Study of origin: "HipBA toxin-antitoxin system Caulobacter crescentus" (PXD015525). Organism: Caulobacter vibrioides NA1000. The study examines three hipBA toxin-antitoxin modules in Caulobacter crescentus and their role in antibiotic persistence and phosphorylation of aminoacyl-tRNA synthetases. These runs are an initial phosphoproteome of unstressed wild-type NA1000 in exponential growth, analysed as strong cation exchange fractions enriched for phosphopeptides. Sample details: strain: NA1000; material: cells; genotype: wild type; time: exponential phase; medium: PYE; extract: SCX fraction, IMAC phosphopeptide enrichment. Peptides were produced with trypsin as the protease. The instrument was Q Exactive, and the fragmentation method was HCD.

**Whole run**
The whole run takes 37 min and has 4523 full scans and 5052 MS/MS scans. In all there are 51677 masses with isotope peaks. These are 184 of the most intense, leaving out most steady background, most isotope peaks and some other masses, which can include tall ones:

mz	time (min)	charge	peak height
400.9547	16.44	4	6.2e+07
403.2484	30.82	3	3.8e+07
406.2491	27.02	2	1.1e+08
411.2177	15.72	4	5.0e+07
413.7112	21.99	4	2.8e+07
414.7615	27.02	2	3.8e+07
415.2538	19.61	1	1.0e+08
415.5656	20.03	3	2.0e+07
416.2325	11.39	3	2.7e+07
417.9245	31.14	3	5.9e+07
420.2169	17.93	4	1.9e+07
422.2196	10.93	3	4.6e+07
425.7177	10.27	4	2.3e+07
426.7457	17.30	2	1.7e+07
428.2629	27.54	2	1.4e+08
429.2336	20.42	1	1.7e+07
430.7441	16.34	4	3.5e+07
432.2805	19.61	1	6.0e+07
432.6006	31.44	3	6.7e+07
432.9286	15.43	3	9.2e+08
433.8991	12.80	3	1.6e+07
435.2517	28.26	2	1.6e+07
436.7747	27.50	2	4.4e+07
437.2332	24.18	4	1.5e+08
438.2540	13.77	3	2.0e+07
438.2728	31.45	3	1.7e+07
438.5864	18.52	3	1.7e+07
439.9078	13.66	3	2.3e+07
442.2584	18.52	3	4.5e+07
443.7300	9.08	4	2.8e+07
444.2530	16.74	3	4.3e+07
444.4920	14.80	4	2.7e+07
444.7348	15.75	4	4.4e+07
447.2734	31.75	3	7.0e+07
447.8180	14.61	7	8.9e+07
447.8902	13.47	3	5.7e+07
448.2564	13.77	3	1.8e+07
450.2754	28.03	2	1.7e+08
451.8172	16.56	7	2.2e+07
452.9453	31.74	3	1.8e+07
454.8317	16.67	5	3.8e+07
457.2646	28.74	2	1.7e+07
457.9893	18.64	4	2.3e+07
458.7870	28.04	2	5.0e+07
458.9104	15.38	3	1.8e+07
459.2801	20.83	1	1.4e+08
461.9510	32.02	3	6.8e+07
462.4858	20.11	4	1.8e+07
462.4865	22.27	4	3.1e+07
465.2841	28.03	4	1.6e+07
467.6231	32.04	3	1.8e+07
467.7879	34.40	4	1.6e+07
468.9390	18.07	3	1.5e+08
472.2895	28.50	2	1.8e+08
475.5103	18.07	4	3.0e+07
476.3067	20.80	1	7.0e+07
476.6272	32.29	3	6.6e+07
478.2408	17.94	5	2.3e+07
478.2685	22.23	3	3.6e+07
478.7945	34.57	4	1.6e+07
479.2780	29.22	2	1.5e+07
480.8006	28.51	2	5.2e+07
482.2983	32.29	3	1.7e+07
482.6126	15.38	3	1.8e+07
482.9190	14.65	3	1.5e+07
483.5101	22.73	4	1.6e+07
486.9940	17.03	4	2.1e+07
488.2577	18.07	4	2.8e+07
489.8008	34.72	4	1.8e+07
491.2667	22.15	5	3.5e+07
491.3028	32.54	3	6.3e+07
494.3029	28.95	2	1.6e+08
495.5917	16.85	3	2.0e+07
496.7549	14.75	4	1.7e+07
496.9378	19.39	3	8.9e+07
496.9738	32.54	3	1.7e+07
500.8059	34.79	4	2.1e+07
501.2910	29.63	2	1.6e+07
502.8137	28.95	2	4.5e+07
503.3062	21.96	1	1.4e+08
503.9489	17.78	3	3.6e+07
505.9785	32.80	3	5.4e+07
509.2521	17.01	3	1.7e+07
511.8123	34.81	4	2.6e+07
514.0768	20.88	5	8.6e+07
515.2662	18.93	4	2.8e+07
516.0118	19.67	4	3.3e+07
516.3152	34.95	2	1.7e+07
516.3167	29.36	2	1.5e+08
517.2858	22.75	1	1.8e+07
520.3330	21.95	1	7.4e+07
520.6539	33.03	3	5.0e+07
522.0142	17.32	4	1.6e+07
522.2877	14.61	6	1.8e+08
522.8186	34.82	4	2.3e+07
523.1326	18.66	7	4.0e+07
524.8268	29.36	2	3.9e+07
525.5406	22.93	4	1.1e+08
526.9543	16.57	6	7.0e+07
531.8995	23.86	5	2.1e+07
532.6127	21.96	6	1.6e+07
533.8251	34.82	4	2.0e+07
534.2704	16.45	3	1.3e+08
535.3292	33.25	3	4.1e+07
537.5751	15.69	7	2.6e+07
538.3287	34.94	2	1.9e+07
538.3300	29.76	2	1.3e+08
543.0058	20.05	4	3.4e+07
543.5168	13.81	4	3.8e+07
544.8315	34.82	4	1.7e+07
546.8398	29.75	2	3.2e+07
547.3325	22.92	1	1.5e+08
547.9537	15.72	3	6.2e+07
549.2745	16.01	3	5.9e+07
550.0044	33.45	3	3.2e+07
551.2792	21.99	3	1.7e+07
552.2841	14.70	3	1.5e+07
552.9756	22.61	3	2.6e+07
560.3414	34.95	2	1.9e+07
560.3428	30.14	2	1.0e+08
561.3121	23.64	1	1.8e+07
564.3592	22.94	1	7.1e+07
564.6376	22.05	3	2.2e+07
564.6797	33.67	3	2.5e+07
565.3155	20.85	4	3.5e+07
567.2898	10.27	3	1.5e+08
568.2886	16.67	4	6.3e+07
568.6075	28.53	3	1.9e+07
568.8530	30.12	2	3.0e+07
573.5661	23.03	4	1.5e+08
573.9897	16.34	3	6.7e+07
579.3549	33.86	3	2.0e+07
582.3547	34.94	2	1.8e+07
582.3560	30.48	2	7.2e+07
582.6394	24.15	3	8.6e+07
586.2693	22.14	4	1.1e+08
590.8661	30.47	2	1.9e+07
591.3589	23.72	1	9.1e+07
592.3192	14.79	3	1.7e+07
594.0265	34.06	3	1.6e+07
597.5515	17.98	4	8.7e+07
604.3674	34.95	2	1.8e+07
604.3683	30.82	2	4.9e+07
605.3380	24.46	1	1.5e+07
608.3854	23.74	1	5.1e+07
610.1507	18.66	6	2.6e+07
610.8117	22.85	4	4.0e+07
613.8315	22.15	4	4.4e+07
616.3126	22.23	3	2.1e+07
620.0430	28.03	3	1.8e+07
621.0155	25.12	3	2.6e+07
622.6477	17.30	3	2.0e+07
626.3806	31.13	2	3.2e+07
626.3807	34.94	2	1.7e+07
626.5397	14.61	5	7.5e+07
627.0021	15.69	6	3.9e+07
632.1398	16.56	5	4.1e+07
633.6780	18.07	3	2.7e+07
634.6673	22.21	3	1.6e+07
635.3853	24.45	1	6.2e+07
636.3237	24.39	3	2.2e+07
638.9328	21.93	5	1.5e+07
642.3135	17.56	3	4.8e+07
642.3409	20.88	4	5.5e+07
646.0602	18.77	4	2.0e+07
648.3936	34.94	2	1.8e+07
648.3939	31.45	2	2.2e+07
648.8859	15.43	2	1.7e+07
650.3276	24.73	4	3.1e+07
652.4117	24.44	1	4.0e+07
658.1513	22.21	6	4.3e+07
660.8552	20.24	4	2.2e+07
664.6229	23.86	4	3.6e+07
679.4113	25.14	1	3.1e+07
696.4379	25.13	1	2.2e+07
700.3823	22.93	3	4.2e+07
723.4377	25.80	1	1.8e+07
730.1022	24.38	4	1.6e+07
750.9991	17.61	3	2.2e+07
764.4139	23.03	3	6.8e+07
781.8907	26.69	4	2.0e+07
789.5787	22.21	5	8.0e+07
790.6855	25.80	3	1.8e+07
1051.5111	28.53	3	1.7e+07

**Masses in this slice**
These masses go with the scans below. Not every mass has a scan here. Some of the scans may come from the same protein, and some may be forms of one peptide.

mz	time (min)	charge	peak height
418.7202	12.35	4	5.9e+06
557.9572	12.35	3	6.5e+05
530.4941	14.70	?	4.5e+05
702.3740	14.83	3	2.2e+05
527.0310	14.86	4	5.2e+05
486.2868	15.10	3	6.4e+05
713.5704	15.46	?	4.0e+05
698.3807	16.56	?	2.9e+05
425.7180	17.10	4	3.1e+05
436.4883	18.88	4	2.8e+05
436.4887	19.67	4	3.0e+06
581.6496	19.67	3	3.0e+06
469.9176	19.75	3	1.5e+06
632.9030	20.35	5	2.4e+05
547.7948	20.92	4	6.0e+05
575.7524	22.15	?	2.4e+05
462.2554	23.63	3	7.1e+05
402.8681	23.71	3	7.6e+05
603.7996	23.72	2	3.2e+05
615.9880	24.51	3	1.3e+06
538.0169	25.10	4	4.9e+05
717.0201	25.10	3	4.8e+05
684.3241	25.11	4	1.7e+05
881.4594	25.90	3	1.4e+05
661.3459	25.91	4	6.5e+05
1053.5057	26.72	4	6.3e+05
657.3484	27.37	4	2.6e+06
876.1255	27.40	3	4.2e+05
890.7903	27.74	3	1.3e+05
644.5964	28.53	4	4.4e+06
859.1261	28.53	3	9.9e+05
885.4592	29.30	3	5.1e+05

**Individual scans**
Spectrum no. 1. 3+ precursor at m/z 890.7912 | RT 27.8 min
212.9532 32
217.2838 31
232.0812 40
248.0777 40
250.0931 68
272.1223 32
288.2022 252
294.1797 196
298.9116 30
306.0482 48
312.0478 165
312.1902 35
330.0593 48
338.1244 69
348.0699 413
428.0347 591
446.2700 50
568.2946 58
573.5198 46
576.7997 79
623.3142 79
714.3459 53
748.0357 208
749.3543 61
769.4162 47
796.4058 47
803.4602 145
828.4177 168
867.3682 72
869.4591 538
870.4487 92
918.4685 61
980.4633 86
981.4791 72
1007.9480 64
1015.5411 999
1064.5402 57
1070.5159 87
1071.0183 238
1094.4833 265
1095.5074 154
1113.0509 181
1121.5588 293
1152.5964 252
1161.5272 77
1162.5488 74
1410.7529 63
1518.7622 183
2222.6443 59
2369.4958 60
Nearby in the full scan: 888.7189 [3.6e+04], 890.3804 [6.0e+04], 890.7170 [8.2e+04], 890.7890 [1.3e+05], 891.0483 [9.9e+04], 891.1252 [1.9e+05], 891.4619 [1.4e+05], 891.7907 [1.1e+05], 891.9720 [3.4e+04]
What it could be: {"[Formyl]-RYESGM[Oxidation]VINPLTIHPDTTLAEIR": "25%"}
Fragment assignments: 288.20 -> y2; 803.46 -> y7; 1015.54 -> y9; 1152.60 -> y10; 576.80 -> y10++; 867.37 -> b7; 980.46 -> b8; 1094.48 -> b9; 1518.76 -> b13; 828.42 -> b14++; 568.29 -> y10-NH3++; 869.46 -> precursor-CH4SO+++; 294.18 -> int PLT-H2O; 312.19 -> int PLT

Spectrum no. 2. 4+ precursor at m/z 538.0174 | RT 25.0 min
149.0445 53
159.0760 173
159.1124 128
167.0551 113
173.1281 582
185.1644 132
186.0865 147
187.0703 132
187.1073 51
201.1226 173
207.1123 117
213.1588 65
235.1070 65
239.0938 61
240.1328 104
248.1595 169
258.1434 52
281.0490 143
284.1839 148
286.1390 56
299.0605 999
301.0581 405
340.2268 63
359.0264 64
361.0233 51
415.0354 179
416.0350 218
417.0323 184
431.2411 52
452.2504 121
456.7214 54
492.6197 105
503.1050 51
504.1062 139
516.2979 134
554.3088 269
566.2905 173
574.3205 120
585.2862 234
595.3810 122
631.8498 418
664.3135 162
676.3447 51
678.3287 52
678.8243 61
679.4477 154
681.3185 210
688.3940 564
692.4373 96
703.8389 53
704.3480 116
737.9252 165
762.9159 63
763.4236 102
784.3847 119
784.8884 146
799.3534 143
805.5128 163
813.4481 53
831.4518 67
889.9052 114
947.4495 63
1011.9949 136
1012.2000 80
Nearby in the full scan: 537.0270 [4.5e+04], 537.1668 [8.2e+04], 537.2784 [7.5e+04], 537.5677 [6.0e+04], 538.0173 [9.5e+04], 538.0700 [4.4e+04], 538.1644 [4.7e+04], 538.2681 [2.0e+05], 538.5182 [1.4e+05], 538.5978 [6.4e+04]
What it could be: {"ASVLFQHRDDWIDNGFTK": "90%"}
Fragment assignments: 248.16 -> y2; 452.25 -> y4; 566.29 -> y5; 681.32 -> y6; 889.91 -> y14++; 159.08 -> b2; 258.14 -> b3; 585.29 -> b10++; 678.33 -> b11++; 240.13 -> b3-H2O; 678.82 -> b11++ iso1

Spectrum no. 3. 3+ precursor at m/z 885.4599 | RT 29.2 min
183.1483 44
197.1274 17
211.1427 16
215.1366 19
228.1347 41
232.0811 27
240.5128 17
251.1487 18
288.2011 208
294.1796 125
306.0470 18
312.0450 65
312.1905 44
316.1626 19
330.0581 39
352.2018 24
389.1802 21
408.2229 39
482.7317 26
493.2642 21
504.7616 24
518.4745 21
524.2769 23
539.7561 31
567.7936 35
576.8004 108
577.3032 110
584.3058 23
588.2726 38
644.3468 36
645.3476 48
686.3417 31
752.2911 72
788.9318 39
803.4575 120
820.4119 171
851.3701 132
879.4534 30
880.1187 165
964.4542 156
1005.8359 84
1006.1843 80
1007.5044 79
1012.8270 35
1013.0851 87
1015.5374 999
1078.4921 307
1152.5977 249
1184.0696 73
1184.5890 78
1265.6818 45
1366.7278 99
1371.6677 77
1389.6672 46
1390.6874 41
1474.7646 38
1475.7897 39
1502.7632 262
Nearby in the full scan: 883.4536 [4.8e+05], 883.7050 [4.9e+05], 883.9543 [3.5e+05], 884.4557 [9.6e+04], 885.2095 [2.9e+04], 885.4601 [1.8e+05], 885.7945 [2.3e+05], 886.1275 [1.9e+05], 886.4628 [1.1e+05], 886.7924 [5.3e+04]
What it could be: {"[Formyl]-RYESGMVINPLTIHPDTTLAEIR": "35%", "RYES[Formyl]GMVINPLTIHPDTTLAEIR": "10%"}
The peaks do not settle the modification site.
Fragment assignments for the leading candidate: 288.20 -> y2; 803.46 -> y7; 1015.54 -> y9; 1152.60 -> y10; 576.80 -> y10++; 1265.68 -> y11; 1366.73 -> y12; 788.93 -> y14++; 752.29 -> b6; 851.37 -> b7; 964.45 -> b8; 482.73 -> b8++; 1078.49 -> b9; 539.76 -> b9++; 588.27 -> b10++; 1389.67 -> b12; 1502.76 -> b13; 820.41 -> b14++; 1184.07 -> b21++; 567.79 -> y10-H2O++; 1371.67 -> b12-H2O; 686.34 -> b12-H2O++; 1474.76 -> a13; 879.45 -> precursor-H2O+++; 183.15 -> int PL-CO; 197.13 -> int LT-H2O; 211.14 -> int PL; 215.14 -> int LT; 228.13 -> int IN; 251.15 -> int IH; 294.18 -> int PLT-H2O; 312.19 -> int PLT; 577.30 -> y10++ iso1

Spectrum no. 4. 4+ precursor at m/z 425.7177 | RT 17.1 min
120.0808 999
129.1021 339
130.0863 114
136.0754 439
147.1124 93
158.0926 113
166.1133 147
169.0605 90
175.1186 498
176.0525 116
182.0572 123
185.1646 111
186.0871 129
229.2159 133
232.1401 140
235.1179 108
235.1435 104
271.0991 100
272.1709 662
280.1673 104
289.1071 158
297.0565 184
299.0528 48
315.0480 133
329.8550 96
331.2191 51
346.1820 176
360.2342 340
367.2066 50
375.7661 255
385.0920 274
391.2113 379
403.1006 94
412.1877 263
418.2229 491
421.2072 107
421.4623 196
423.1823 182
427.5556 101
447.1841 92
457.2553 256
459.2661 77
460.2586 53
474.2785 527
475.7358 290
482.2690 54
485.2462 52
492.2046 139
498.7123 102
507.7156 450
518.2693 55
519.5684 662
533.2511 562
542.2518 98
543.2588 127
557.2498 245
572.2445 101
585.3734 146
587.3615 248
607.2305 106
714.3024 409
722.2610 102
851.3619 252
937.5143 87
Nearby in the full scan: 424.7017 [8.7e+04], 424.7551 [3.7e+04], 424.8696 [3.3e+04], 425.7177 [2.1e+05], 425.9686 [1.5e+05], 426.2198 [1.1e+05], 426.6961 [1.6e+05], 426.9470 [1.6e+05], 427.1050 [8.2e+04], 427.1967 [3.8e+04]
What it could be: {"[Formyl]-IERDGDHYVINGRK": "75%"}
Fragment assignments: 147.11 -> y1; 360.23 -> y3; 474.28 -> y4; 587.36 -> y5; 542.25 -> b4; 714.30 -> b6; 851.36 -> b7; 507.72 -> b8++; 557.25 -> b9++; 129.10 -> y1-H2O; 130.09 -> y1-NH3; 457.26 -> y4-NH3; 498.71 -> b8-H2O++; 421.46 -> precursor-NH3++++; 136.08 -> imm Y

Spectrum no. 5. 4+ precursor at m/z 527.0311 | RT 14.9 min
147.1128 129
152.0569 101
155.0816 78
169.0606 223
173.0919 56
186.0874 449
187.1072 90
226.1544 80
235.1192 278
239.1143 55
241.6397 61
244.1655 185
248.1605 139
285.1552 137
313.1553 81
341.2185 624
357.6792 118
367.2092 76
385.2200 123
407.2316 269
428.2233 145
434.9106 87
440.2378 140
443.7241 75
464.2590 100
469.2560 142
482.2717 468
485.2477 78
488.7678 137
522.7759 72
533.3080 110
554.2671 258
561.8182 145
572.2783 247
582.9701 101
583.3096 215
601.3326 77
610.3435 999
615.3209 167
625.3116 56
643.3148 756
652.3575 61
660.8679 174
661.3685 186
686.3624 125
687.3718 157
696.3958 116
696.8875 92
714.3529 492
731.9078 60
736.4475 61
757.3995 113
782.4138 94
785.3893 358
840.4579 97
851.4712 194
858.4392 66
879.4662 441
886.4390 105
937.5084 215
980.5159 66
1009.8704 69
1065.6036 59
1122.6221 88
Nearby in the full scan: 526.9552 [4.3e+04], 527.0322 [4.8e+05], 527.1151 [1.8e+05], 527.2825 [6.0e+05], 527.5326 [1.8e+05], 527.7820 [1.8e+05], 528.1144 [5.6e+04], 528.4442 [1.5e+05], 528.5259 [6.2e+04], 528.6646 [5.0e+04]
What it could be: {"RVGDGSAAATPGTLDRPAAPPK": "99%"}
Fragment assignments: 147.11 -> y1; 244.17 -> y2; 341.22 -> y3; 736.45 -> y7; 851.47 -> y8; 1065.60 -> y10; 533.31 -> y10++; 1122.62 -> y11; 561.82 -> y11++; 610.34 -> y12++; 407.23 -> y12+++; 660.87 -> y13++; 731.91 -> y15++; 428.22 -> b4; 485.25 -> b5; 572.28 -> b6; 643.31 -> b7; 714.35 -> b8; 357.68 -> b8++; 785.39 -> b9; 886.44 -> b10; 443.72 -> b10++; 226.15 -> y2-H2O; 601.33 -> y12-H2O++; 652.36 -> y13-NH3++; 554.27 -> b6-H2O; 625.31 -> b7-H2O; 313.16 -> b7-H2O++; 615.32 -> a7; 686.36 -> a8; 757.40 -> a9; 858.44 -> a10; 522.78 -> precursor-NH3++++; 155.08 -> int PG; 173.09 -> int AT; 385.22 -> int LDR; 482.27 -> int LDRP; 661.37 -> y13++ iso1

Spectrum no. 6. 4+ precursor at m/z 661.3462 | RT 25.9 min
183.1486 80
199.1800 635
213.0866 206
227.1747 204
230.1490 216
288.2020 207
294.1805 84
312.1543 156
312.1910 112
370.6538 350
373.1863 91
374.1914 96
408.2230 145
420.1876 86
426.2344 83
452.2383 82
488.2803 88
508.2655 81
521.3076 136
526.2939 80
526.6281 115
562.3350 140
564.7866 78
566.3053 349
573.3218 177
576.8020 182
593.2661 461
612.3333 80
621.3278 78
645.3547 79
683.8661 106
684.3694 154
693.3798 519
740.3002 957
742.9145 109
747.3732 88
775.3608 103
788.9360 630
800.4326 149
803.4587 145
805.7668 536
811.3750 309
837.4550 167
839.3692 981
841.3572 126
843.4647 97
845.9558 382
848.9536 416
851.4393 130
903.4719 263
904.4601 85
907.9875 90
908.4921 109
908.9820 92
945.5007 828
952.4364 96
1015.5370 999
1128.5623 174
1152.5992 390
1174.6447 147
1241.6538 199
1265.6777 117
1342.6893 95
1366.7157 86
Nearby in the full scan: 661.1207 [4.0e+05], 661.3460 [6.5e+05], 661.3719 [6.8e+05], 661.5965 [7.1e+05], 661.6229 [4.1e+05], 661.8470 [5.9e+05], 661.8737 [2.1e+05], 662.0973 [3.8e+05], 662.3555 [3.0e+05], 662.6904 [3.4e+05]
What it could be: {"RYESGM[Oxidation]VINPLTIHPDTTLAEIR": "99%"}
Fragment assignments: 288.20 -> y2; 488.28 -> y4; 803.46 -> y7; 1015.54 -> y9; 1152.60 -> y10; 576.80 -> y10++; 1265.68 -> y11; 1366.72 -> y12; 683.87 -> y12++; 788.94 -> y14++; 526.29 -> y14+++; 845.96 -> y15++; 593.27 -> b5; 740.30 -> b6; 370.65 -> b6++; 839.37 -> b7; 420.19 -> b7++; 811.38 -> a7; 213.09 -> int PD; 294.18 -> int PLT-H2O; 312.19 -> int PLT; 426.23 -> int NPLT; 562.34 -> int PLTIH; 526.63 -> y14+++ iso1; 684.37 -> y12++ iso1
Probable second peptide in the scan: LLTGERPEPTFLITKPFQPETVK (4+, m/z 661.12): 227.17 -> b2; 573.32 -> y5; 945.50 -> y8; 1174.64 -> y10; 1241.65 -> b11

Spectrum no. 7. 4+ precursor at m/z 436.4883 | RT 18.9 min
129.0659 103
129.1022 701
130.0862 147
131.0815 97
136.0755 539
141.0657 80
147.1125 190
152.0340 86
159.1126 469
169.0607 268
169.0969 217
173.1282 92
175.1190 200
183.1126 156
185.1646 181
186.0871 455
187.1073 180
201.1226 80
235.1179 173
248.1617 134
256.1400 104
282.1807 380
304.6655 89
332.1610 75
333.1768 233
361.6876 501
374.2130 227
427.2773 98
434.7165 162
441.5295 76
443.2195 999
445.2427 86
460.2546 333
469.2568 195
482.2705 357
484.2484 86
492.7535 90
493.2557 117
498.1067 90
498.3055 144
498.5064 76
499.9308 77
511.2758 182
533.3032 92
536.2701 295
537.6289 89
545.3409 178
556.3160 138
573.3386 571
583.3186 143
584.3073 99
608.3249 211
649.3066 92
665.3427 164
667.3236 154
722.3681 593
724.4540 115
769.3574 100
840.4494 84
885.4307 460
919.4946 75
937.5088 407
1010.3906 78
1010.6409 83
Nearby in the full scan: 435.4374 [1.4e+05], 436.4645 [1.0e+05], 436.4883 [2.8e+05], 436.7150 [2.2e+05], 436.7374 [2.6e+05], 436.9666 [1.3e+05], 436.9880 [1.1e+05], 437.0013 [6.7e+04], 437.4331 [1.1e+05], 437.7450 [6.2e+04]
What it could be: {"KYPAIVSVYGGPHAQR": "99%"}
Fragment assignments: 175.12 -> y1; 374.21 -> y3; 511.28 -> y4; 256.14 -> y4++; 608.32 -> y5; 304.67 -> y5++; 665.34 -> y6; 333.18 -> y6++; 722.37 -> y7; 361.69 -> y7++; 885.43 -> y8; 443.22 -> y8++; 492.75 -> y9++; 536.27 -> y10++; 460.25 -> b4; 573.34 -> b5; 556.32 -> b5-NH3; 545.34 -> a5; 159.11 -> int VS-CO; 169.10 -> int PA; 187.11 -> int VS; 235.12 -> int PH; 282.18 -> int PAI; 332.16 -> int YPA; 445.24 -> int YPAI; 136.08 -> imm Y

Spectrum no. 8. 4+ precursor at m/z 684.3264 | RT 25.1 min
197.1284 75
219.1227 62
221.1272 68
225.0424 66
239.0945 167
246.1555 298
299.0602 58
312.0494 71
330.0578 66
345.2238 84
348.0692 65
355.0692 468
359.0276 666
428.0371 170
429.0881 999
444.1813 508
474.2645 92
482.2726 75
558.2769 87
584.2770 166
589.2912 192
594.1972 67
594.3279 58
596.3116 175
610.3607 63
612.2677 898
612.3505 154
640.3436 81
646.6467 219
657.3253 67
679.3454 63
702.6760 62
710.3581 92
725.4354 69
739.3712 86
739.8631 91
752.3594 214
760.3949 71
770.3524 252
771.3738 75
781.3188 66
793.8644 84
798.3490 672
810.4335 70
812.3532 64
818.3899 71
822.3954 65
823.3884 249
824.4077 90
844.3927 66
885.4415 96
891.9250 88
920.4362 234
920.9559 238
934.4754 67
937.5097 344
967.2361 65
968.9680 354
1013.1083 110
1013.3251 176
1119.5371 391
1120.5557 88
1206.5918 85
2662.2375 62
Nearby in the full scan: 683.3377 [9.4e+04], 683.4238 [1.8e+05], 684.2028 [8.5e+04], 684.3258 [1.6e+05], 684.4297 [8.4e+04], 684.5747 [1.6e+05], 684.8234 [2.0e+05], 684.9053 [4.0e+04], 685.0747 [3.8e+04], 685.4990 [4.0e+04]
What it could be: {"RGDDPAWPGPVWGHSPAQAYDEAVR": "99%"}
Fragment assignments: 345.22 -> y3; 474.26 -> y4; 589.29 -> y5; 752.36 -> y6; 823.39 -> y7; 1119.54 -> y10; 793.86 -> y14++; 891.93 -> y16++; 920.44 -> y17++; 968.97 -> y18++; 444.18 -> b4; 612.27 -> b6; 798.35 -> b7; 781.32 -> b7-NH3; 584.28 -> a6; 770.35 -> a7

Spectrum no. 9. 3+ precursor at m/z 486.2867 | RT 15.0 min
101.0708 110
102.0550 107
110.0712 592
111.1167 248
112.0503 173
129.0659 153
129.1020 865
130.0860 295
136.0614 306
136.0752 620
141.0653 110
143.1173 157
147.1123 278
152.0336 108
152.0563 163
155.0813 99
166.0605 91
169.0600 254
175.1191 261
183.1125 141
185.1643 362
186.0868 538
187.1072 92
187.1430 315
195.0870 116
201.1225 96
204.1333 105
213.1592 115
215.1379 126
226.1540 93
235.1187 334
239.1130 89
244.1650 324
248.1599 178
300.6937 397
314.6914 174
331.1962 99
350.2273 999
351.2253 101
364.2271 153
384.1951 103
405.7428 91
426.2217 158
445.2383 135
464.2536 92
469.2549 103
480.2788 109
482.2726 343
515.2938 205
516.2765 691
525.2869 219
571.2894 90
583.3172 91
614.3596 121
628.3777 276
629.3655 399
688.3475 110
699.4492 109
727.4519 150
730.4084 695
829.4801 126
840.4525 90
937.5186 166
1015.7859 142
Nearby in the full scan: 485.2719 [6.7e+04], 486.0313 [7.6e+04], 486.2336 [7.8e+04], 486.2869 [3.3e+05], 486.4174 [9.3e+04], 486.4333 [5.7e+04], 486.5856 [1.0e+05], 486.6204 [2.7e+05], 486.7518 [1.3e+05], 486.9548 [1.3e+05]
What it could be: {"RKTELVTIANSPK": "99%"}
Fragment assignments: 147.11 -> y1; 244.17 -> y2; 331.20 -> y3; 445.24 -> y4; 516.28 -> y5; 629.37 -> y6; 730.41 -> y7; 829.48 -> y8; 515.29 -> b4; 628.38 -> b5; 314.69 -> b5++; 727.45 -> b6; 364.23 -> b6++; 129.10 -> y1-H2O; 130.09 -> y1-NH3; 226.15 -> y2-H2O; 405.74 -> b7-H2O++; 699.45 -> a6; 480.28 -> precursor-H2O+++; 102.06 -> imm E

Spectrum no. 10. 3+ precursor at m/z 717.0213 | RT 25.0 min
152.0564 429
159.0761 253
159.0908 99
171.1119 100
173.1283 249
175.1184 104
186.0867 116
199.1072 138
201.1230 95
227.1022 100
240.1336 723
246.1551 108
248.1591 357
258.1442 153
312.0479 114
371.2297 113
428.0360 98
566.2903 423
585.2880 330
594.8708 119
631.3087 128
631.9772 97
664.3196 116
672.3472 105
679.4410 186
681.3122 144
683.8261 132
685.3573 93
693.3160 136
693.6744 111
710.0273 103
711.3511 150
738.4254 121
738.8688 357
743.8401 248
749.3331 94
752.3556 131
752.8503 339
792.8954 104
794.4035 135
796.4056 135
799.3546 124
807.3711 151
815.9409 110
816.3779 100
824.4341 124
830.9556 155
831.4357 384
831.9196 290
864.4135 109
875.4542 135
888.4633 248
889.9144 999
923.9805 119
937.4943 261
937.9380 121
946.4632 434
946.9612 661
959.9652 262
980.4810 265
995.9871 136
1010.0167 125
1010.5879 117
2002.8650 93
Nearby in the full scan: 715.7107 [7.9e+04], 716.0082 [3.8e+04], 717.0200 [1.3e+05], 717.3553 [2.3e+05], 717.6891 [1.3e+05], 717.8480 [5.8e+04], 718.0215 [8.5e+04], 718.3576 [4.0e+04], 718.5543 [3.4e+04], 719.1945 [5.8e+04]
The same neutral mass as scan 2, at another charge and at about the same time. Recurring here: that scan's b2, b3, b10++, y2, y5, y6 and y14++.
What it could be: {"ASVLFQHRDDWIDNGFTK": "99%"}
Fragment assignments: 248.16 -> y2; 566.29 -> y5; 681.31 -> y6; 794.40 -> y7; 980.48 -> y8; 683.83 -> y11++; 752.36 -> y12++; 816.38 -> y13++; 889.91 -> y14++; 946.46 -> y15++; 631.31 -> y15+++; 995.99 -> y16++; 159.08 -> b2; 258.14 -> b3; 371.23 -> b4; 585.29 -> b10++; 743.84 -> y12-NH3++; 807.37 -> y13-H2O++; 937.94 -> y15-NH3++; 240.13 -> b3-H2O; 711.35 -> precursor-NH3+++; 159.09 -> imm W; 946.96 -> y15++ iso1

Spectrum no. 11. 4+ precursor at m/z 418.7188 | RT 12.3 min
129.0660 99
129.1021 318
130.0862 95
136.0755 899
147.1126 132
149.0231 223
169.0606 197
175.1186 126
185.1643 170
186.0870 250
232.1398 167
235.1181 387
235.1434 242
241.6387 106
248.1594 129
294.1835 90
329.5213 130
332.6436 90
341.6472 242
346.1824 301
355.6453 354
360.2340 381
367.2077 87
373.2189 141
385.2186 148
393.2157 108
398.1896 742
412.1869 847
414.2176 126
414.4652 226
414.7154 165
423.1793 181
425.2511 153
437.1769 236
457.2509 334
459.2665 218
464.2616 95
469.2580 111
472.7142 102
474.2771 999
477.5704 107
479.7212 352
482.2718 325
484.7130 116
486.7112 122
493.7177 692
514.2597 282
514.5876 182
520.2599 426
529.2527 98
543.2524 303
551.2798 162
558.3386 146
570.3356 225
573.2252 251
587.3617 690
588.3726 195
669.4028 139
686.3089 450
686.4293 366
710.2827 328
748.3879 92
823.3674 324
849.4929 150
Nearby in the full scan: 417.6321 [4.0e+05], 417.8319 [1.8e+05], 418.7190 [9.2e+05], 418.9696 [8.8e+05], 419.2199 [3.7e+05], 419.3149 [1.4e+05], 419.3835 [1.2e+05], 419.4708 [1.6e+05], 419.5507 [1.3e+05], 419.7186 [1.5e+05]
What it could be: {"IERDGDHYVINGRK": "99%"}
Fragment assignments: 147.11 -> y1; 360.23 -> y3; 474.28 -> y4; 587.36 -> y5; 294.18 -> y5++; 686.43 -> y6; 849.49 -> y7; 425.25 -> y7++; 329.52 -> y8+++; 520.26 -> y13+++; 514.26 -> b4; 686.31 -> b6; 823.37 -> b7; 412.19 -> b7++; 493.72 -> b8++; 543.25 -> b9++; 129.10 -> y1-H2O; 130.09 -> y1-NH3; 457.25 -> y4-NH3; 570.34 -> y5-NH3; 669.40 -> y6-NH3; 484.71 -> b8-H2O++; 414.22 -> precursor-H2O++++; 414.47 -> precursor-NH3++++; 136.08 -> imm Y; 414.72 -> precursor-NH3++++ iso1

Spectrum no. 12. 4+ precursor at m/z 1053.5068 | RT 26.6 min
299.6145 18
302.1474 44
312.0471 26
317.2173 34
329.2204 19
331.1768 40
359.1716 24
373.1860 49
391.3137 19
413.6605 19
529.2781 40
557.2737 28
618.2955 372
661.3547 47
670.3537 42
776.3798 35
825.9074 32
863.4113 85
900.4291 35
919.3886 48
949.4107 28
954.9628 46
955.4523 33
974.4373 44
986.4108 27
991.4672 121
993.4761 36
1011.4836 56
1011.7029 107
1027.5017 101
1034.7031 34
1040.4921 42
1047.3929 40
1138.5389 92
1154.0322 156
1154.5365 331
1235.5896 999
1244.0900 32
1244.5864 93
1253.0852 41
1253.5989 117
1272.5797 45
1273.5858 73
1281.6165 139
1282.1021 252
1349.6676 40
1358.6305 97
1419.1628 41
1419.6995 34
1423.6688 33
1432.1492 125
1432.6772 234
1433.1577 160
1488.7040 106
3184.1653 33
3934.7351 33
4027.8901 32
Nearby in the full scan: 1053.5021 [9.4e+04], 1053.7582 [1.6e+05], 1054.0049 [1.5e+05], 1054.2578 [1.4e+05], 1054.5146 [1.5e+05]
What it could be: {"LTSITAYENTHGFSRGDIDGGNPTGPGFIPFQSDTQDGIK": "90%"}
Fragment assignments: 317.22 -> y3; 661.35 -> y6; 331.18 -> y6++; 776.38 -> y7; 863.41 -> y8; 991.47 -> y9; 1138.54 -> y10; 1235.59 -> y11; 618.30 -> y11++; 1154.54 -> y33+++; 993.48 -> b9; 1154.03 -> b22++; 1253.09 -> b24++; 1281.62 -> b25++; 1358.63 -> b27++; 1432.15 -> b28++; 1488.70 -> b29++; 974.44 -> y9-NH3; 1244.09 -> b24-H2O++; 1244.59 -> b24-NH3++; 1272.58 -> b25-H2O++; 1423.67 -> b28-NH3++; 3934.74 -> b38-NH3; 302.15 -> int PGF; 359.17 -> int GPGF; 373.19 -> int PFQ; 557.27 -> int PTGPGF

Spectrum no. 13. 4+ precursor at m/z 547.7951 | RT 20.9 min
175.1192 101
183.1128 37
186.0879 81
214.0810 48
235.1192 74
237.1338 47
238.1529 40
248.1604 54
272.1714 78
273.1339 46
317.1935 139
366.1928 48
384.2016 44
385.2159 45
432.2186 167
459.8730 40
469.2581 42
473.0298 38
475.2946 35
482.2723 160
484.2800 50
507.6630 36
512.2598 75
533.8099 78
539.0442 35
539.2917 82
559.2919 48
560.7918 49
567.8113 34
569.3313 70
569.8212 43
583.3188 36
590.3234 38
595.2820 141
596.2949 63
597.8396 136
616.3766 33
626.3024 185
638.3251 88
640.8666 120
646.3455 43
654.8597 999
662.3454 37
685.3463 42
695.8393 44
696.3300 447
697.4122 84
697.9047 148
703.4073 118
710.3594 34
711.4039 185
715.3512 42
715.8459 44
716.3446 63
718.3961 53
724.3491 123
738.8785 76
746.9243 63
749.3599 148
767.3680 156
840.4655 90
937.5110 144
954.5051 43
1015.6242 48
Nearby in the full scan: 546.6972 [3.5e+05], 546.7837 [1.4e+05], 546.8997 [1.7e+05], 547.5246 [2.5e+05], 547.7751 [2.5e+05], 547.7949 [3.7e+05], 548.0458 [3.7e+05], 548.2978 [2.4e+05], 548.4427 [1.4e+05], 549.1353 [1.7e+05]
What it could be: {"REANRVQIVAGNIATYDAAR": "99%"}
Fragment assignments: 175.12 -> y1; 317.19 -> y3; 432.22 -> y4; 595.28 -> y5; 696.33 -> y6; 767.37 -> y7; 484.28 -> b8++; 533.81 -> b9++; 569.33 -> b10++; 597.84 -> b11++; 654.86 -> b12++; 711.40 -> b13++; 746.92 -> b14++; 749.36 -> y7-H2O; 646.35 -> b12-NH3++; 186.09 -> int AN
Probable second peptide in the scan: HVFQNLGDGTYNHSGSLAIR (4+, m/z 547.27): 237.13 -> b2; 384.20 -> b3; 512.26 -> b4; 616.38 -> y6; 626.30 -> b5; 703.41 -> y7; 840.47 -> y8

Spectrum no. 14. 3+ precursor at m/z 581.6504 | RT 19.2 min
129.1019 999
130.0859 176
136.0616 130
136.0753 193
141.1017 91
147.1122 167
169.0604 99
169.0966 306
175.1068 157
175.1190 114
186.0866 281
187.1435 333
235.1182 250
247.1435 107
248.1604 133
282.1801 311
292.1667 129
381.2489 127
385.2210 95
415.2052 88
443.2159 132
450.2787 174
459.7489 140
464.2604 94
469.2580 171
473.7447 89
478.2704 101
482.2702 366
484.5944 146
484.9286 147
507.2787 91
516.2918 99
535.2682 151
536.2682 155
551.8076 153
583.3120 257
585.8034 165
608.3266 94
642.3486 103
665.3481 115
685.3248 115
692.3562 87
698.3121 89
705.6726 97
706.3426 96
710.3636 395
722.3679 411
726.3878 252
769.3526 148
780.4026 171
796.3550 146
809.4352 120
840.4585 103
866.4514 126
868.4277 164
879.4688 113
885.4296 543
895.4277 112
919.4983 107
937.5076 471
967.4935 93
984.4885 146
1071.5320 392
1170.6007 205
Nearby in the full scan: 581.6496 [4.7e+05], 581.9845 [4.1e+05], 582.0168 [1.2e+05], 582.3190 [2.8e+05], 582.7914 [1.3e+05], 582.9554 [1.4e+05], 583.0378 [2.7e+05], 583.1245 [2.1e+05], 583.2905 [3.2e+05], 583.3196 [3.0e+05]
Same neutral mass as scan 7, in a different charge state and at about the same time. Shared peaks include scan 7's y1, y5, y6, y7, y8, y8++ and y10++.
What it could be: {"KYPAIVSVYGGPHAQR": "99%"}
Fragment assignments: 175.12 -> y1; 608.33 -> y5; 665.35 -> y6; 722.37 -> y7; 885.43 -> y8; 443.22 -> y8++; 984.49 -> y9; 1071.53 -> y10; 536.27 -> y10++; 1170.60 -> y11; 585.80 -> y11++; 642.35 -> y12++; 726.39 -> y14++; 484.59 -> y14+++; 292.17 -> b2; 282.18 -> int PAI; 381.25 -> int PAIV; 136.08 -> imm Y; 484.93 -> y14+++ iso1

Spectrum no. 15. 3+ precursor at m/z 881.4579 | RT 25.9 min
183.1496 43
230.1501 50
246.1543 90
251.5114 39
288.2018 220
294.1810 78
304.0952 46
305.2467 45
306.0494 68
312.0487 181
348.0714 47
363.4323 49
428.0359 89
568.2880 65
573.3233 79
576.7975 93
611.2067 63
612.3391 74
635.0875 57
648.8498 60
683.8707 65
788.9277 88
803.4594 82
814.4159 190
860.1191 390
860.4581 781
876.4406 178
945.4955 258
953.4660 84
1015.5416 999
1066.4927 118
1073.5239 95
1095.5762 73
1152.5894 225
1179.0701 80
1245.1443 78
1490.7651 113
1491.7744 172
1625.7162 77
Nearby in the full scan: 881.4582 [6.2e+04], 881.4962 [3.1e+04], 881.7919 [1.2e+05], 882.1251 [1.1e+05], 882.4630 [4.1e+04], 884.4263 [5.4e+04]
Same neutral mass as scan 6, in a different charge state and at about the same time. Recurring here: that scan's y2, y7, y9, y10, y10++, y12++ and y14++.
What it could be: {"RYESGM[Oxidation]VINPLTIHPDTTLAEIR": "90%"}
Fragment assignments: 288.20 -> y2; 803.46 -> y7; 1015.54 -> y9; 1152.59 -> y10; 576.80 -> y10++; 683.87 -> y12++; 788.93 -> y14++; 1066.49 -> b9; 1490.77 -> b13; 814.42 -> b14++; 568.29 -> y10-NH3++; 860.12 -> precursor-CH4SO+++; 860.46 -> precursor-CH4SO+++ iso1; 1491.77 -> b13 iso1

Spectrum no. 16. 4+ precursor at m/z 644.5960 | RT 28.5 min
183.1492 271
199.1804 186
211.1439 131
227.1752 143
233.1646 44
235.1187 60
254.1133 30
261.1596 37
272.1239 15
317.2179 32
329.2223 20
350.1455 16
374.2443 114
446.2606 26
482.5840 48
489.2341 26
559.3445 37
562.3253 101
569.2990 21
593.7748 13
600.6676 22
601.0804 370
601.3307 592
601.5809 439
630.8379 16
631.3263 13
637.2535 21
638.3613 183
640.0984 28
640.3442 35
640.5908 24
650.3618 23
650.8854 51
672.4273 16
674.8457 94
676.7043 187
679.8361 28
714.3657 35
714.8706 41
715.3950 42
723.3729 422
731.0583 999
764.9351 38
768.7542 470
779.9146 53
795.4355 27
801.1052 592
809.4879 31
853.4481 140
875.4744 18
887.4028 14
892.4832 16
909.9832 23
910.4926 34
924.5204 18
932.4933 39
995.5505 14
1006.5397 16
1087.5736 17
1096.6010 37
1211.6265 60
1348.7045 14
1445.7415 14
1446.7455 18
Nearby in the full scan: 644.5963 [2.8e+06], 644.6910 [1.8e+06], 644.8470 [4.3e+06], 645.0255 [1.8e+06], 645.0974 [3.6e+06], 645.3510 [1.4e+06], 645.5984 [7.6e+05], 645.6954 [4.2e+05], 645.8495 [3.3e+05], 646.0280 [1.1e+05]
What it could be: {"SSPLYDLDRVEVLRGPQGTLFGR": "99%"}
Fragment assignments: 650.36 -> y6; 875.47 -> y8; 932.49 -> y9; 715.40 -> y13++; 764.94 -> y14++; 562.33 -> y15+++; 600.67 -> y16+++; 638.36 -> y17+++; 676.70 -> y18+++; 731.06 -> y19+++; 768.75 -> y20+++; 801.11 -> y21+++; 601.08 -> y21++++; 272.12 -> b3; 1087.57 -> y19-NH3++; 254.11 -> b3-H2O; 640.10 -> precursor-H2O++++; 640.34 -> precursor-NH3++++; 183.15 -> int PL-CO; 211.14 -> int PL; 233.16 -> int LF-CO; 261.16 -> int LF; 489.23 -> int PLYD; 601.33 -> y21++++ iso1; 601.58 -> y21++++ iso2; 640.59 -> precursor-NH3++++ iso1
Probable second peptide in the scan: LLFLPHDTADHIIEGLK (3+, m/z 644.69): 227.18 -> b2; 317.22 -> y3; 374.24 -> b3; 446.26 -> y4; 559.34 -> y5; 672.43 -> y6; 809.49 -> y7; 924.52 -> y8; 995.55 -> y9; 1096.60 -> y10; 1211.63 -> y11; 1445.74 -> y13

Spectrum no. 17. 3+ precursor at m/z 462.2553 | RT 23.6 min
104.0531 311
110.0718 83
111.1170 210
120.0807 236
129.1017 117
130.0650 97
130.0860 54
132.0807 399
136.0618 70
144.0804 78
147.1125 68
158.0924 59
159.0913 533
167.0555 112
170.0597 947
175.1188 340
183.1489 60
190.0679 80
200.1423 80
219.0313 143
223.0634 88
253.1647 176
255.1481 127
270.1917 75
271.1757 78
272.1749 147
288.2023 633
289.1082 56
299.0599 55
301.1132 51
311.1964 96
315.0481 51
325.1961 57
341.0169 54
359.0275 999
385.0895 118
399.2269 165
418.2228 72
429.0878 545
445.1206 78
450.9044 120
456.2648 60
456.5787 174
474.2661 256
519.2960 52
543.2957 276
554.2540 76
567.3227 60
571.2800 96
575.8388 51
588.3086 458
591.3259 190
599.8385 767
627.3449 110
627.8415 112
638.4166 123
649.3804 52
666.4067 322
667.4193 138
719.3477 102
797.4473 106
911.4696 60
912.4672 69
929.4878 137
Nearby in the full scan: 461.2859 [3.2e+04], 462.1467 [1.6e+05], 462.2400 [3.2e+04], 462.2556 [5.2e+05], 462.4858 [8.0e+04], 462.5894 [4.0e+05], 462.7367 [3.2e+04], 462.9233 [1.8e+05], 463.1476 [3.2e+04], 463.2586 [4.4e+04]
What it could be: {"WLRPLMNGEIR": "99%"}
Fragment assignments: 175.12 -> y1; 288.20 -> y2; 474.27 -> y4; 588.31 -> y5; 719.35 -> y6; 929.49 -> y8; 543.30 -> y9++; 599.84 -> y10++; 666.41 -> b5; 797.45 -> b6; 399.23 -> b6++; 158.09 -> y1-NH3; 270.19 -> y2-H2O; 271.18 -> y2-NH3; 571.28 -> y5-NH3; 911.47 -> y8-H2O; 912.47 -> y8-NH3; 591.33 -> y10-NH3++; 649.38 -> b5-NH3; 325.20 -> b5-NH3++; 272.17 -> a2; 638.42 -> a5; 456.58 -> precursor-NH3+++; 301.11 -> int NGE; 104.05 -> imm M; 159.09 -> imm W

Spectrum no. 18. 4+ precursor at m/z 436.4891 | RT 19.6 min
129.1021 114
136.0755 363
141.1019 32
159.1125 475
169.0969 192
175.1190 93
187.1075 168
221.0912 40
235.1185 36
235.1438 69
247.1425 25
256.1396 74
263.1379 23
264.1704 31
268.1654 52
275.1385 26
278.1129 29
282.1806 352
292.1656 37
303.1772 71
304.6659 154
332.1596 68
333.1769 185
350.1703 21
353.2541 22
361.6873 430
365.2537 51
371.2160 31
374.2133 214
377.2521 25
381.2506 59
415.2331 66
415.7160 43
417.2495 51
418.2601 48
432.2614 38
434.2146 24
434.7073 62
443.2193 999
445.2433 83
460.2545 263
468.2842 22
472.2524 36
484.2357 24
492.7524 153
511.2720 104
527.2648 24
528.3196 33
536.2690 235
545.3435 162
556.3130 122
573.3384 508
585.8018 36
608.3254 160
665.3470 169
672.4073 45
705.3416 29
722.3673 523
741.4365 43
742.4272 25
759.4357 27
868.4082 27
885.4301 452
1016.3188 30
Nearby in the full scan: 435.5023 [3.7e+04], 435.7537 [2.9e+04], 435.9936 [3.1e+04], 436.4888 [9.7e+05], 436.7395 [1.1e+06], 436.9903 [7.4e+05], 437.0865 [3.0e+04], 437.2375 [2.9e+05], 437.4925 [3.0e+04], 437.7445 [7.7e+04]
The same neutral mass as scan 14, at another charge and at about the same time. Recurring here: scan 14's y1, y5, y6, y7, y8, y8++, y10++ and y11++.
What it could be: {"KYPAIVSVYGGPHAQR": "99%"}
Fragment assignments: 175.12 -> y1; 303.18 -> y2; 374.21 -> y3; 511.27 -> y4; 256.14 -> y4++; 608.33 -> y5; 304.67 -> y5++; 665.35 -> y6; 333.18 -> y6++; 722.37 -> y7; 361.69 -> y7++; 885.43 -> y8; 443.22 -> y8++; 492.75 -> y9++; 536.27 -> y10++; 585.80 -> y11++; 292.17 -> b2; 460.25 -> b4; 573.34 -> b5; 672.41 -> b6; 759.44 -> b7; 705.34 -> y7-NH3; 868.41 -> y8-NH3; 434.71 -> y8-NH3++; 484.24 -> y9-NH3++; 527.26 -> y10-H2O++; 275.14 -> b2-NH3; 556.31 -> b5-NH3; 371.22 -> b7-H2O++; 264.17 -> a2; 432.26 -> a4; 545.34 -> a5; 141.10 -> int PA-CO; 159.11 -> int VS-CO; 169.10 -> int PA; 187.11 -> int VS; 221.09 -> int YG; 235.12 -> int PH; 235.14 -> int VY-CO; 263.14 -> int VY; 278.11 -> int YGG; 282.18 -> int PAI; 332.16 -> int YPA; 350.17 -> int SVY; 381.25 -> int PAIV; 434.21 -> int PHAQ; 445.24 -> int YPAI; 468.28 -> int PAIVS; 136.08 -> imm Y

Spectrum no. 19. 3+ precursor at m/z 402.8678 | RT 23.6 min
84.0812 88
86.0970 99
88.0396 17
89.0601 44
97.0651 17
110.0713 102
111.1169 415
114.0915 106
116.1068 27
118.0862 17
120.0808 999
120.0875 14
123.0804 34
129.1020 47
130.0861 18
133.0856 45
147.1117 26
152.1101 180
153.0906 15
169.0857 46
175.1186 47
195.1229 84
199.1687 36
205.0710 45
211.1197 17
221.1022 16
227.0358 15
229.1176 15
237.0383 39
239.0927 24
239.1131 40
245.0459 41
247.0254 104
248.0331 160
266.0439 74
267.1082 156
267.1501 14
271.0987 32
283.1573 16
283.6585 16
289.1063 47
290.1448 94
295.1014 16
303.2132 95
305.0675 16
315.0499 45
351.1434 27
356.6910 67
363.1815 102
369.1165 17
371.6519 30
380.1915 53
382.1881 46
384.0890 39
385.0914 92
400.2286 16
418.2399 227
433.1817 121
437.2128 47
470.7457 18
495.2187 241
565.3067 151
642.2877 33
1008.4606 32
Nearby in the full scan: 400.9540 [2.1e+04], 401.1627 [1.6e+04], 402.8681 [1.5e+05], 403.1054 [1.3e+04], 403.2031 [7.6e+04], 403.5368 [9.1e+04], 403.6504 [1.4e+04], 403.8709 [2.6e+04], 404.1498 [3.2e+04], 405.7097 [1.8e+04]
What it could be: {"[Formyl]-THLDFFDRK": "85%"}
Fragment assignments: 147.11 -> y1; 303.21 -> y2; 152.11 -> y2++; 418.24 -> y3; 565.31 -> y4; 283.16 -> y4++; 356.69 -> y5++; 470.75 -> y7++; 267.11 -> b2; 380.19 -> b3; 495.22 -> b4; 642.29 -> b5; 129.10 -> y1-H2O; 130.09 -> y1-NH3; 400.23 -> y3-H2O; 239.11 -> a2; 229.12 -> int LD; 84.08 -> imm K-NH3; 86.10 -> imm L/I; 88.04 -> imm D; 110.07 -> imm H; 120.08 -> imm F

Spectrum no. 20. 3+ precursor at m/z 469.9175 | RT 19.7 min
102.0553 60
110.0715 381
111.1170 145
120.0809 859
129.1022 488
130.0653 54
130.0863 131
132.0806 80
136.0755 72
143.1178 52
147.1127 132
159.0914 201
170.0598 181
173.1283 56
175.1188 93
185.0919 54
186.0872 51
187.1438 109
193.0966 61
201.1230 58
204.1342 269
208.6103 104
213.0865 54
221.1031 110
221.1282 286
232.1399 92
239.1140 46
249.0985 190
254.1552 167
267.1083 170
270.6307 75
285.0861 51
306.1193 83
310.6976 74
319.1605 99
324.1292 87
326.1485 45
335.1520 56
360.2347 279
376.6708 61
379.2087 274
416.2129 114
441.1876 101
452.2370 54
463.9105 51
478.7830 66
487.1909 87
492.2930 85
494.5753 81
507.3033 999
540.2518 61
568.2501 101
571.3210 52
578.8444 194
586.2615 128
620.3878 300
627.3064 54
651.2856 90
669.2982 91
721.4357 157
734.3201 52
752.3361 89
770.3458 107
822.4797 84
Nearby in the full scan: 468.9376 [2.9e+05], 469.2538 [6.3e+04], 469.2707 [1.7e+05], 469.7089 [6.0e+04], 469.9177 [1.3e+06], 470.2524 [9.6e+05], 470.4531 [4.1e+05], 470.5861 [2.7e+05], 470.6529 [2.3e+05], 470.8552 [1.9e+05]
What it could be: {"EHGYVTTIFGRK": "99%"}
Fragment assignments: 147.11 -> y1; 360.23 -> y3; 507.30 -> y4; 254.16 -> y4++; 620.39 -> y5; 310.70 -> y5++; 721.44 -> y6; 822.48 -> y7; 571.32 -> y10++; 267.11 -> b2; 324.13 -> b3; 487.19 -> b4; 586.26 -> b5; 129.10 -> y1-H2O; 130.09 -> y1-NH3; 249.10 -> b2-H2O; 306.12 -> b3-H2O; 568.25 -> b5-H2O; 669.30 -> b6-H2O; 335.15 -> b6-H2O++; 770.35 -> b7-H2O; 102.06 -> a1; 239.11 -> a2; 463.91 -> precursor-H2O+++; 173.13 -> int VT-CO; 201.12 -> int VT; 110.07 -> imm H; 120.08 -> imm F; 136.08 -> imm Y

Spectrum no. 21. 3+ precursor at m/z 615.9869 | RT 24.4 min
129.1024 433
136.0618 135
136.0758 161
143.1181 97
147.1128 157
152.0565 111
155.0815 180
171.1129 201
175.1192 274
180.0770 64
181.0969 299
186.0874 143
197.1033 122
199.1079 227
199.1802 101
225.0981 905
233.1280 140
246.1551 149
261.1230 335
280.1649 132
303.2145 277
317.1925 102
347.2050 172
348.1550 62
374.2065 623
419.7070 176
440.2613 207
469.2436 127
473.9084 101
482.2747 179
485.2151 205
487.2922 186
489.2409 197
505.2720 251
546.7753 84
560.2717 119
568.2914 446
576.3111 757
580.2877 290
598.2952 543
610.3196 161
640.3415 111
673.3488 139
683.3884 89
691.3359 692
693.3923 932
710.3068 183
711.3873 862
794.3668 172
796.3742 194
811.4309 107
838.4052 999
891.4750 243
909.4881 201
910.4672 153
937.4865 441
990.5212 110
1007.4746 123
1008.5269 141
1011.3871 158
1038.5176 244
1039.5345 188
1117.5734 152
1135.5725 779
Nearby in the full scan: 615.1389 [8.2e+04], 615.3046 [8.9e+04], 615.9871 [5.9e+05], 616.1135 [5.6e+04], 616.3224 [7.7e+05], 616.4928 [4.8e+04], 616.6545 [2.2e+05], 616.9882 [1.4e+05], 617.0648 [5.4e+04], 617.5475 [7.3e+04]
What it could be: {"HSPYLLPTVFDASDRK": "99%"}
Fragment assignments: 147.11 -> y1; 303.21 -> y2; 505.27 -> y4; 576.31 -> y5; 691.34 -> y6; 838.41 -> y7; 419.71 -> y7++; 937.49 -> y8; 469.24 -> y8++; 1038.52 -> y9; 1135.57 -> y10; 568.29 -> y10++; 811.43 -> y14++; 225.10 -> b2; 485.22 -> b4; 598.30 -> b5; 711.39 -> b6; 909.49 -> b8; 129.10 -> y1-H2O; 1117.57 -> y10-H2O; 580.29 -> b5-H2O; 891.48 -> b8-H2O; 197.10 -> a2; 683.39 -> a6; 610.32 -> precursor-NH3+++; 171.11 -> int PT-CO; 181.10 -> int PT-H2O; 199.11 -> int PT; 233.13 -> int PY-CO; 261.12 -> int PY; 348.16 -> int SPY; 374.21 -> int PYL; 487.29 -> int PYLL; 560.27 -> int PTVFD; 136.08 -> imm Y

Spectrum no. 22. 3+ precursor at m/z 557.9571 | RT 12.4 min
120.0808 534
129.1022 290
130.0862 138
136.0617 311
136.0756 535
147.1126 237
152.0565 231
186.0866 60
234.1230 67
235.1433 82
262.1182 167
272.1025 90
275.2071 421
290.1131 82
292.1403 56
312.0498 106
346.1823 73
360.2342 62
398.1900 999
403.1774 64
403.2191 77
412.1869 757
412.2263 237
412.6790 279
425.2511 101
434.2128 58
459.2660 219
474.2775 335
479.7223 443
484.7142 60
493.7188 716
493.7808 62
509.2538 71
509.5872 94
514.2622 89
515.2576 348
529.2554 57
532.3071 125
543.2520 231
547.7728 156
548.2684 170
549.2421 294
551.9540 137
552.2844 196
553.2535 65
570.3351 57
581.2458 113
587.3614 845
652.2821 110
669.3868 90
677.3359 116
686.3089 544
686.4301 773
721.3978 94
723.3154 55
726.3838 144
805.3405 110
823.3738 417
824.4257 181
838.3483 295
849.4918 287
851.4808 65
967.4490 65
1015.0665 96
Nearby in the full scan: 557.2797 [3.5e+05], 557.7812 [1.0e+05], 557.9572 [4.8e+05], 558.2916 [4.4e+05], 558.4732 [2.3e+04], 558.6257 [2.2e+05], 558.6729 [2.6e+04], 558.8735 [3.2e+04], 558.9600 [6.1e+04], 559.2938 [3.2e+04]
Same neutral mass as scan 11, at another charge and at about the same time. Shared peaks include that scan's b9++, y1, y3, y4, y5, y6, y7 and y7++.
What it could be: {"IERDGDHYVINGRK": "99%"}
Fragment assignments: 147.11 -> y1; 360.23 -> y3; 474.28 -> y4; 587.36 -> y5; 686.43 -> y6; 849.49 -> y7; 425.25 -> y7++; 493.78 -> y8++; 514.26 -> b4; 686.31 -> b6; 823.37 -> b7; 412.19 -> b7++; 493.72 -> b8++; 543.25 -> b9++; 129.10 -> y1-H2O; 130.09 -> y1-NH3; 570.34 -> y5-NH3; 484.71 -> b8-H2O++; 551.95 -> precursor-H2O+++; 552.28 -> precursor-NH3+++; 136.08 -> imm Y

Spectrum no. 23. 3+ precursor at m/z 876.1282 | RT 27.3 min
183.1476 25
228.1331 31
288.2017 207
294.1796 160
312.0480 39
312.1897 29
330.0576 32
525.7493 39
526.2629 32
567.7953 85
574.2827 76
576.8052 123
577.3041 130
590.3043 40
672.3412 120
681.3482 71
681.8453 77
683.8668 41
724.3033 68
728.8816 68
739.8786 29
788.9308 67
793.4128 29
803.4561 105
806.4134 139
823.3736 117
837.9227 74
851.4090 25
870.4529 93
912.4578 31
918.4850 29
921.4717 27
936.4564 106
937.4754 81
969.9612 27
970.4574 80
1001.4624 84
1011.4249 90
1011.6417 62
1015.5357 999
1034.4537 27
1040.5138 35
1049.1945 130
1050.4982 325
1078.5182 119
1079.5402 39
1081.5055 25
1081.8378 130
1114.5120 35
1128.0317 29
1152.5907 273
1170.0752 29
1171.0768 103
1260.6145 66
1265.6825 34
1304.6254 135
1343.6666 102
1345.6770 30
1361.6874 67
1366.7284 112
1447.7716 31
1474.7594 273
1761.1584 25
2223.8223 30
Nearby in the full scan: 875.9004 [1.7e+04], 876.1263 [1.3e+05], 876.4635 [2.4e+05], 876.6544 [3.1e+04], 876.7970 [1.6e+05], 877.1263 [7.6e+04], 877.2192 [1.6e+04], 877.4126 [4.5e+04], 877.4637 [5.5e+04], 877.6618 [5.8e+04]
Compared with scan 15, this peptide measures about 15.99 Da lighter. Recurring here: that scan's y2, y7, y9, y10, y10++, y12++ and y14++. Shifted by that mass, divided by the ion's charge: scan 15's b9 to 1050.50, b13 to 1474.76, b14++ to 806.41.
What it could be: {"RYESGMVINPLTIHPDTTLAEIR": "99%"}
Fragment assignments: 288.20 -> y2; 803.46 -> y7; 918.49 -> y8; 1015.54 -> y9; 1152.59 -> y10; 576.81 -> y10++; 1265.68 -> y11; 1366.73 -> y12; 683.87 -> y12++; 788.93 -> y14++; 724.30 -> b6; 823.37 -> b7; 936.46 -> b8; 1050.50 -> b9; 525.75 -> b9++; 574.28 -> b10++; 1361.69 -> b12; 681.35 -> b12++; 1474.76 -> b13; 806.41 -> b14++; 912.46 -> b16++; 1170.08 -> b21++; 567.80 -> y10-H2O++; 1343.67 -> b12-H2O; 672.34 -> b12-H2O++; 728.88 -> b13-H2O++; 870.45 -> precursor-NH3+++; 228.13 -> int IN; 294.18 -> int PLT-H2O; 312.19 -> int PLT; 577.30 -> y10++ iso1; 681.85 -> b12++ iso1

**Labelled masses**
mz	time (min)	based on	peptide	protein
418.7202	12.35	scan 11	IERDGDHYVINGRK	Acyl-CoA dehydrogenase (A0A0H3C5E8)
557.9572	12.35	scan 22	IERDGDHYVINGRK	Acyl-CoA dehydrogenase (A0A0H3C5E8)
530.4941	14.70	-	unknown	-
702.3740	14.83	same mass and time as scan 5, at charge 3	RVGDGSAAATPGTLDRPAAPPK	polA
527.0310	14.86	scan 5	RVGDGSAAATPGTLDRPAAPPK	polA
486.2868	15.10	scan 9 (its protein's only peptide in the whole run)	RKTELVTIANSPK	ftsI (rests on one peptide)
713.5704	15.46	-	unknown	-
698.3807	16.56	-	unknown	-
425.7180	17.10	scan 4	[Formyl]-IERDGDHYVINGRK (uncertain)	Acyl-CoA dehydrogenase (A0A0H3C5E8), if the peptide is right
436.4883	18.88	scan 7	KYPAIVSVYGGPHAQR	Xaa-pro dipeptidyl-peptidase (A0A0H3CBJ5)
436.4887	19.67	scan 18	KYPAIVSVYGGPHAQR	Xaa-pro dipeptidyl-peptidase (A0A0H3CBJ5)
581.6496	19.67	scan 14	KYPAIVSVYGGPHAQR	Xaa-pro dipeptidyl-peptidase (A0A0H3CBJ5)
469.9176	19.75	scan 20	EHGYVTTIFGRK	polA
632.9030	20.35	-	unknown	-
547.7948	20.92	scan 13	REANRVQIVAGNIATYDAAR	guaB
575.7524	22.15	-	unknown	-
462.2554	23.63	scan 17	WLRPLMNGEIR	Acyl-CoA dehydrogenase (A0A0H3C5E8)
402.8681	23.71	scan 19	[Formyl]-THLDFFDRK	Xaa-pro dipeptidyl-peptidase (A0A0H3CBJ5)
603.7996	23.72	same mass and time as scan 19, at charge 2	[Formyl]-THLDFFDRK	Xaa-pro dipeptidyl-peptidase (A0A0H3CBJ5)
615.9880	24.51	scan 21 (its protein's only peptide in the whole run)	HSPYLLPTVFDASDRK	ABC transporter, periplasmic component (A0A0H3C9E9) (rests on one peptide)
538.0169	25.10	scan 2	ASVLFQHRDDWIDNGFTK	TonB-dependent receptor (A0A0H3C9P0)
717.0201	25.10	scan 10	ASVLFQHRDDWIDNGFTK	TonB-dependent receptor (A0A0H3C9P0)
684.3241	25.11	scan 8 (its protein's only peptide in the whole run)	RGDDPAWPGPVWGHSPAQAYDEAVR	HIT1 protein (A0A0H3CE99) (rests on one peptide)
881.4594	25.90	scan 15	RYESGM[Oxidation]VINPLTIHPDTTLAEIR	guaB
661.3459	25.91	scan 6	RYESGM[Oxidation]VINPLTIHPDTTLAEIR	guaB
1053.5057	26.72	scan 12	LTSITAYENTHGFSRGDIDGGNPTGPGFIPFQSDTQDGIK	TonB-dependent receptor (A0A0H3C9P0)
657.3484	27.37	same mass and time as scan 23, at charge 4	RYESGMVINPLTIHPDTTLAEIR	guaB
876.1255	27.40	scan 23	RYESGMVINPLTIHPDTTLAEIR	guaB
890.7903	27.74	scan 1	[Formyl]-RYESGM[Oxidation]VINPLTIHPDTTLAEIR (only a guess)	guaB, if the peptide is right
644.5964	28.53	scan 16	SSPLYDLDRVEVLRGPQGTLFGR	TonB-dependent receptor (A0A0H3C9P0)
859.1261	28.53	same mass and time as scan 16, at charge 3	SSPLYDLDRVEVLRGPQGTLFGR	TonB-dependent receptor (A0A0H3C9P0)
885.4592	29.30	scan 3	[Formyl]-RYESGMVINPLTIHPDTTLAEIR (only a guess)	guaB, if the peptide is right

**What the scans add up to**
- Scans 2, 10, 12 and 16: 3 peptides of TonB-dependent receptor (CCNA_02048, A0A0H3C9P0). These scans cover residues 134-156, 207-224 and 318-357 of its 726 residues.
- Scans 5 and 20: 2 peptides of DNA polymerase I (polA, A0A0H3CCK5). These scans cover residues 303-324 and 842-853 of its 963 residues.
- Scans 6, 13, 15 and 23: 2 peptides of Inosine-5'-monophosphate dehydrogenase (guaB, A0A0H3C768). These scans cover residues 86-108 and 264-283 of its 487 residues. Scans 1 and 3 may belong here too.
- Scans 7, 14, 18 and 19: 2 peptides of Xaa-pro dipeptidyl-peptidase (CCNA_02237, A0A0H3CBJ5). These scans cover residues 513-528 and 726-734 of its 738 residues.
- Scans 11, 17 and 22: 2 peptides of Acyl-CoA dehydrogenase (CCNA_00726, A0A0H3C5E8). These scans cover residues 133-143 and 165-178 of its 435 residues. Scan 4 may belong here too.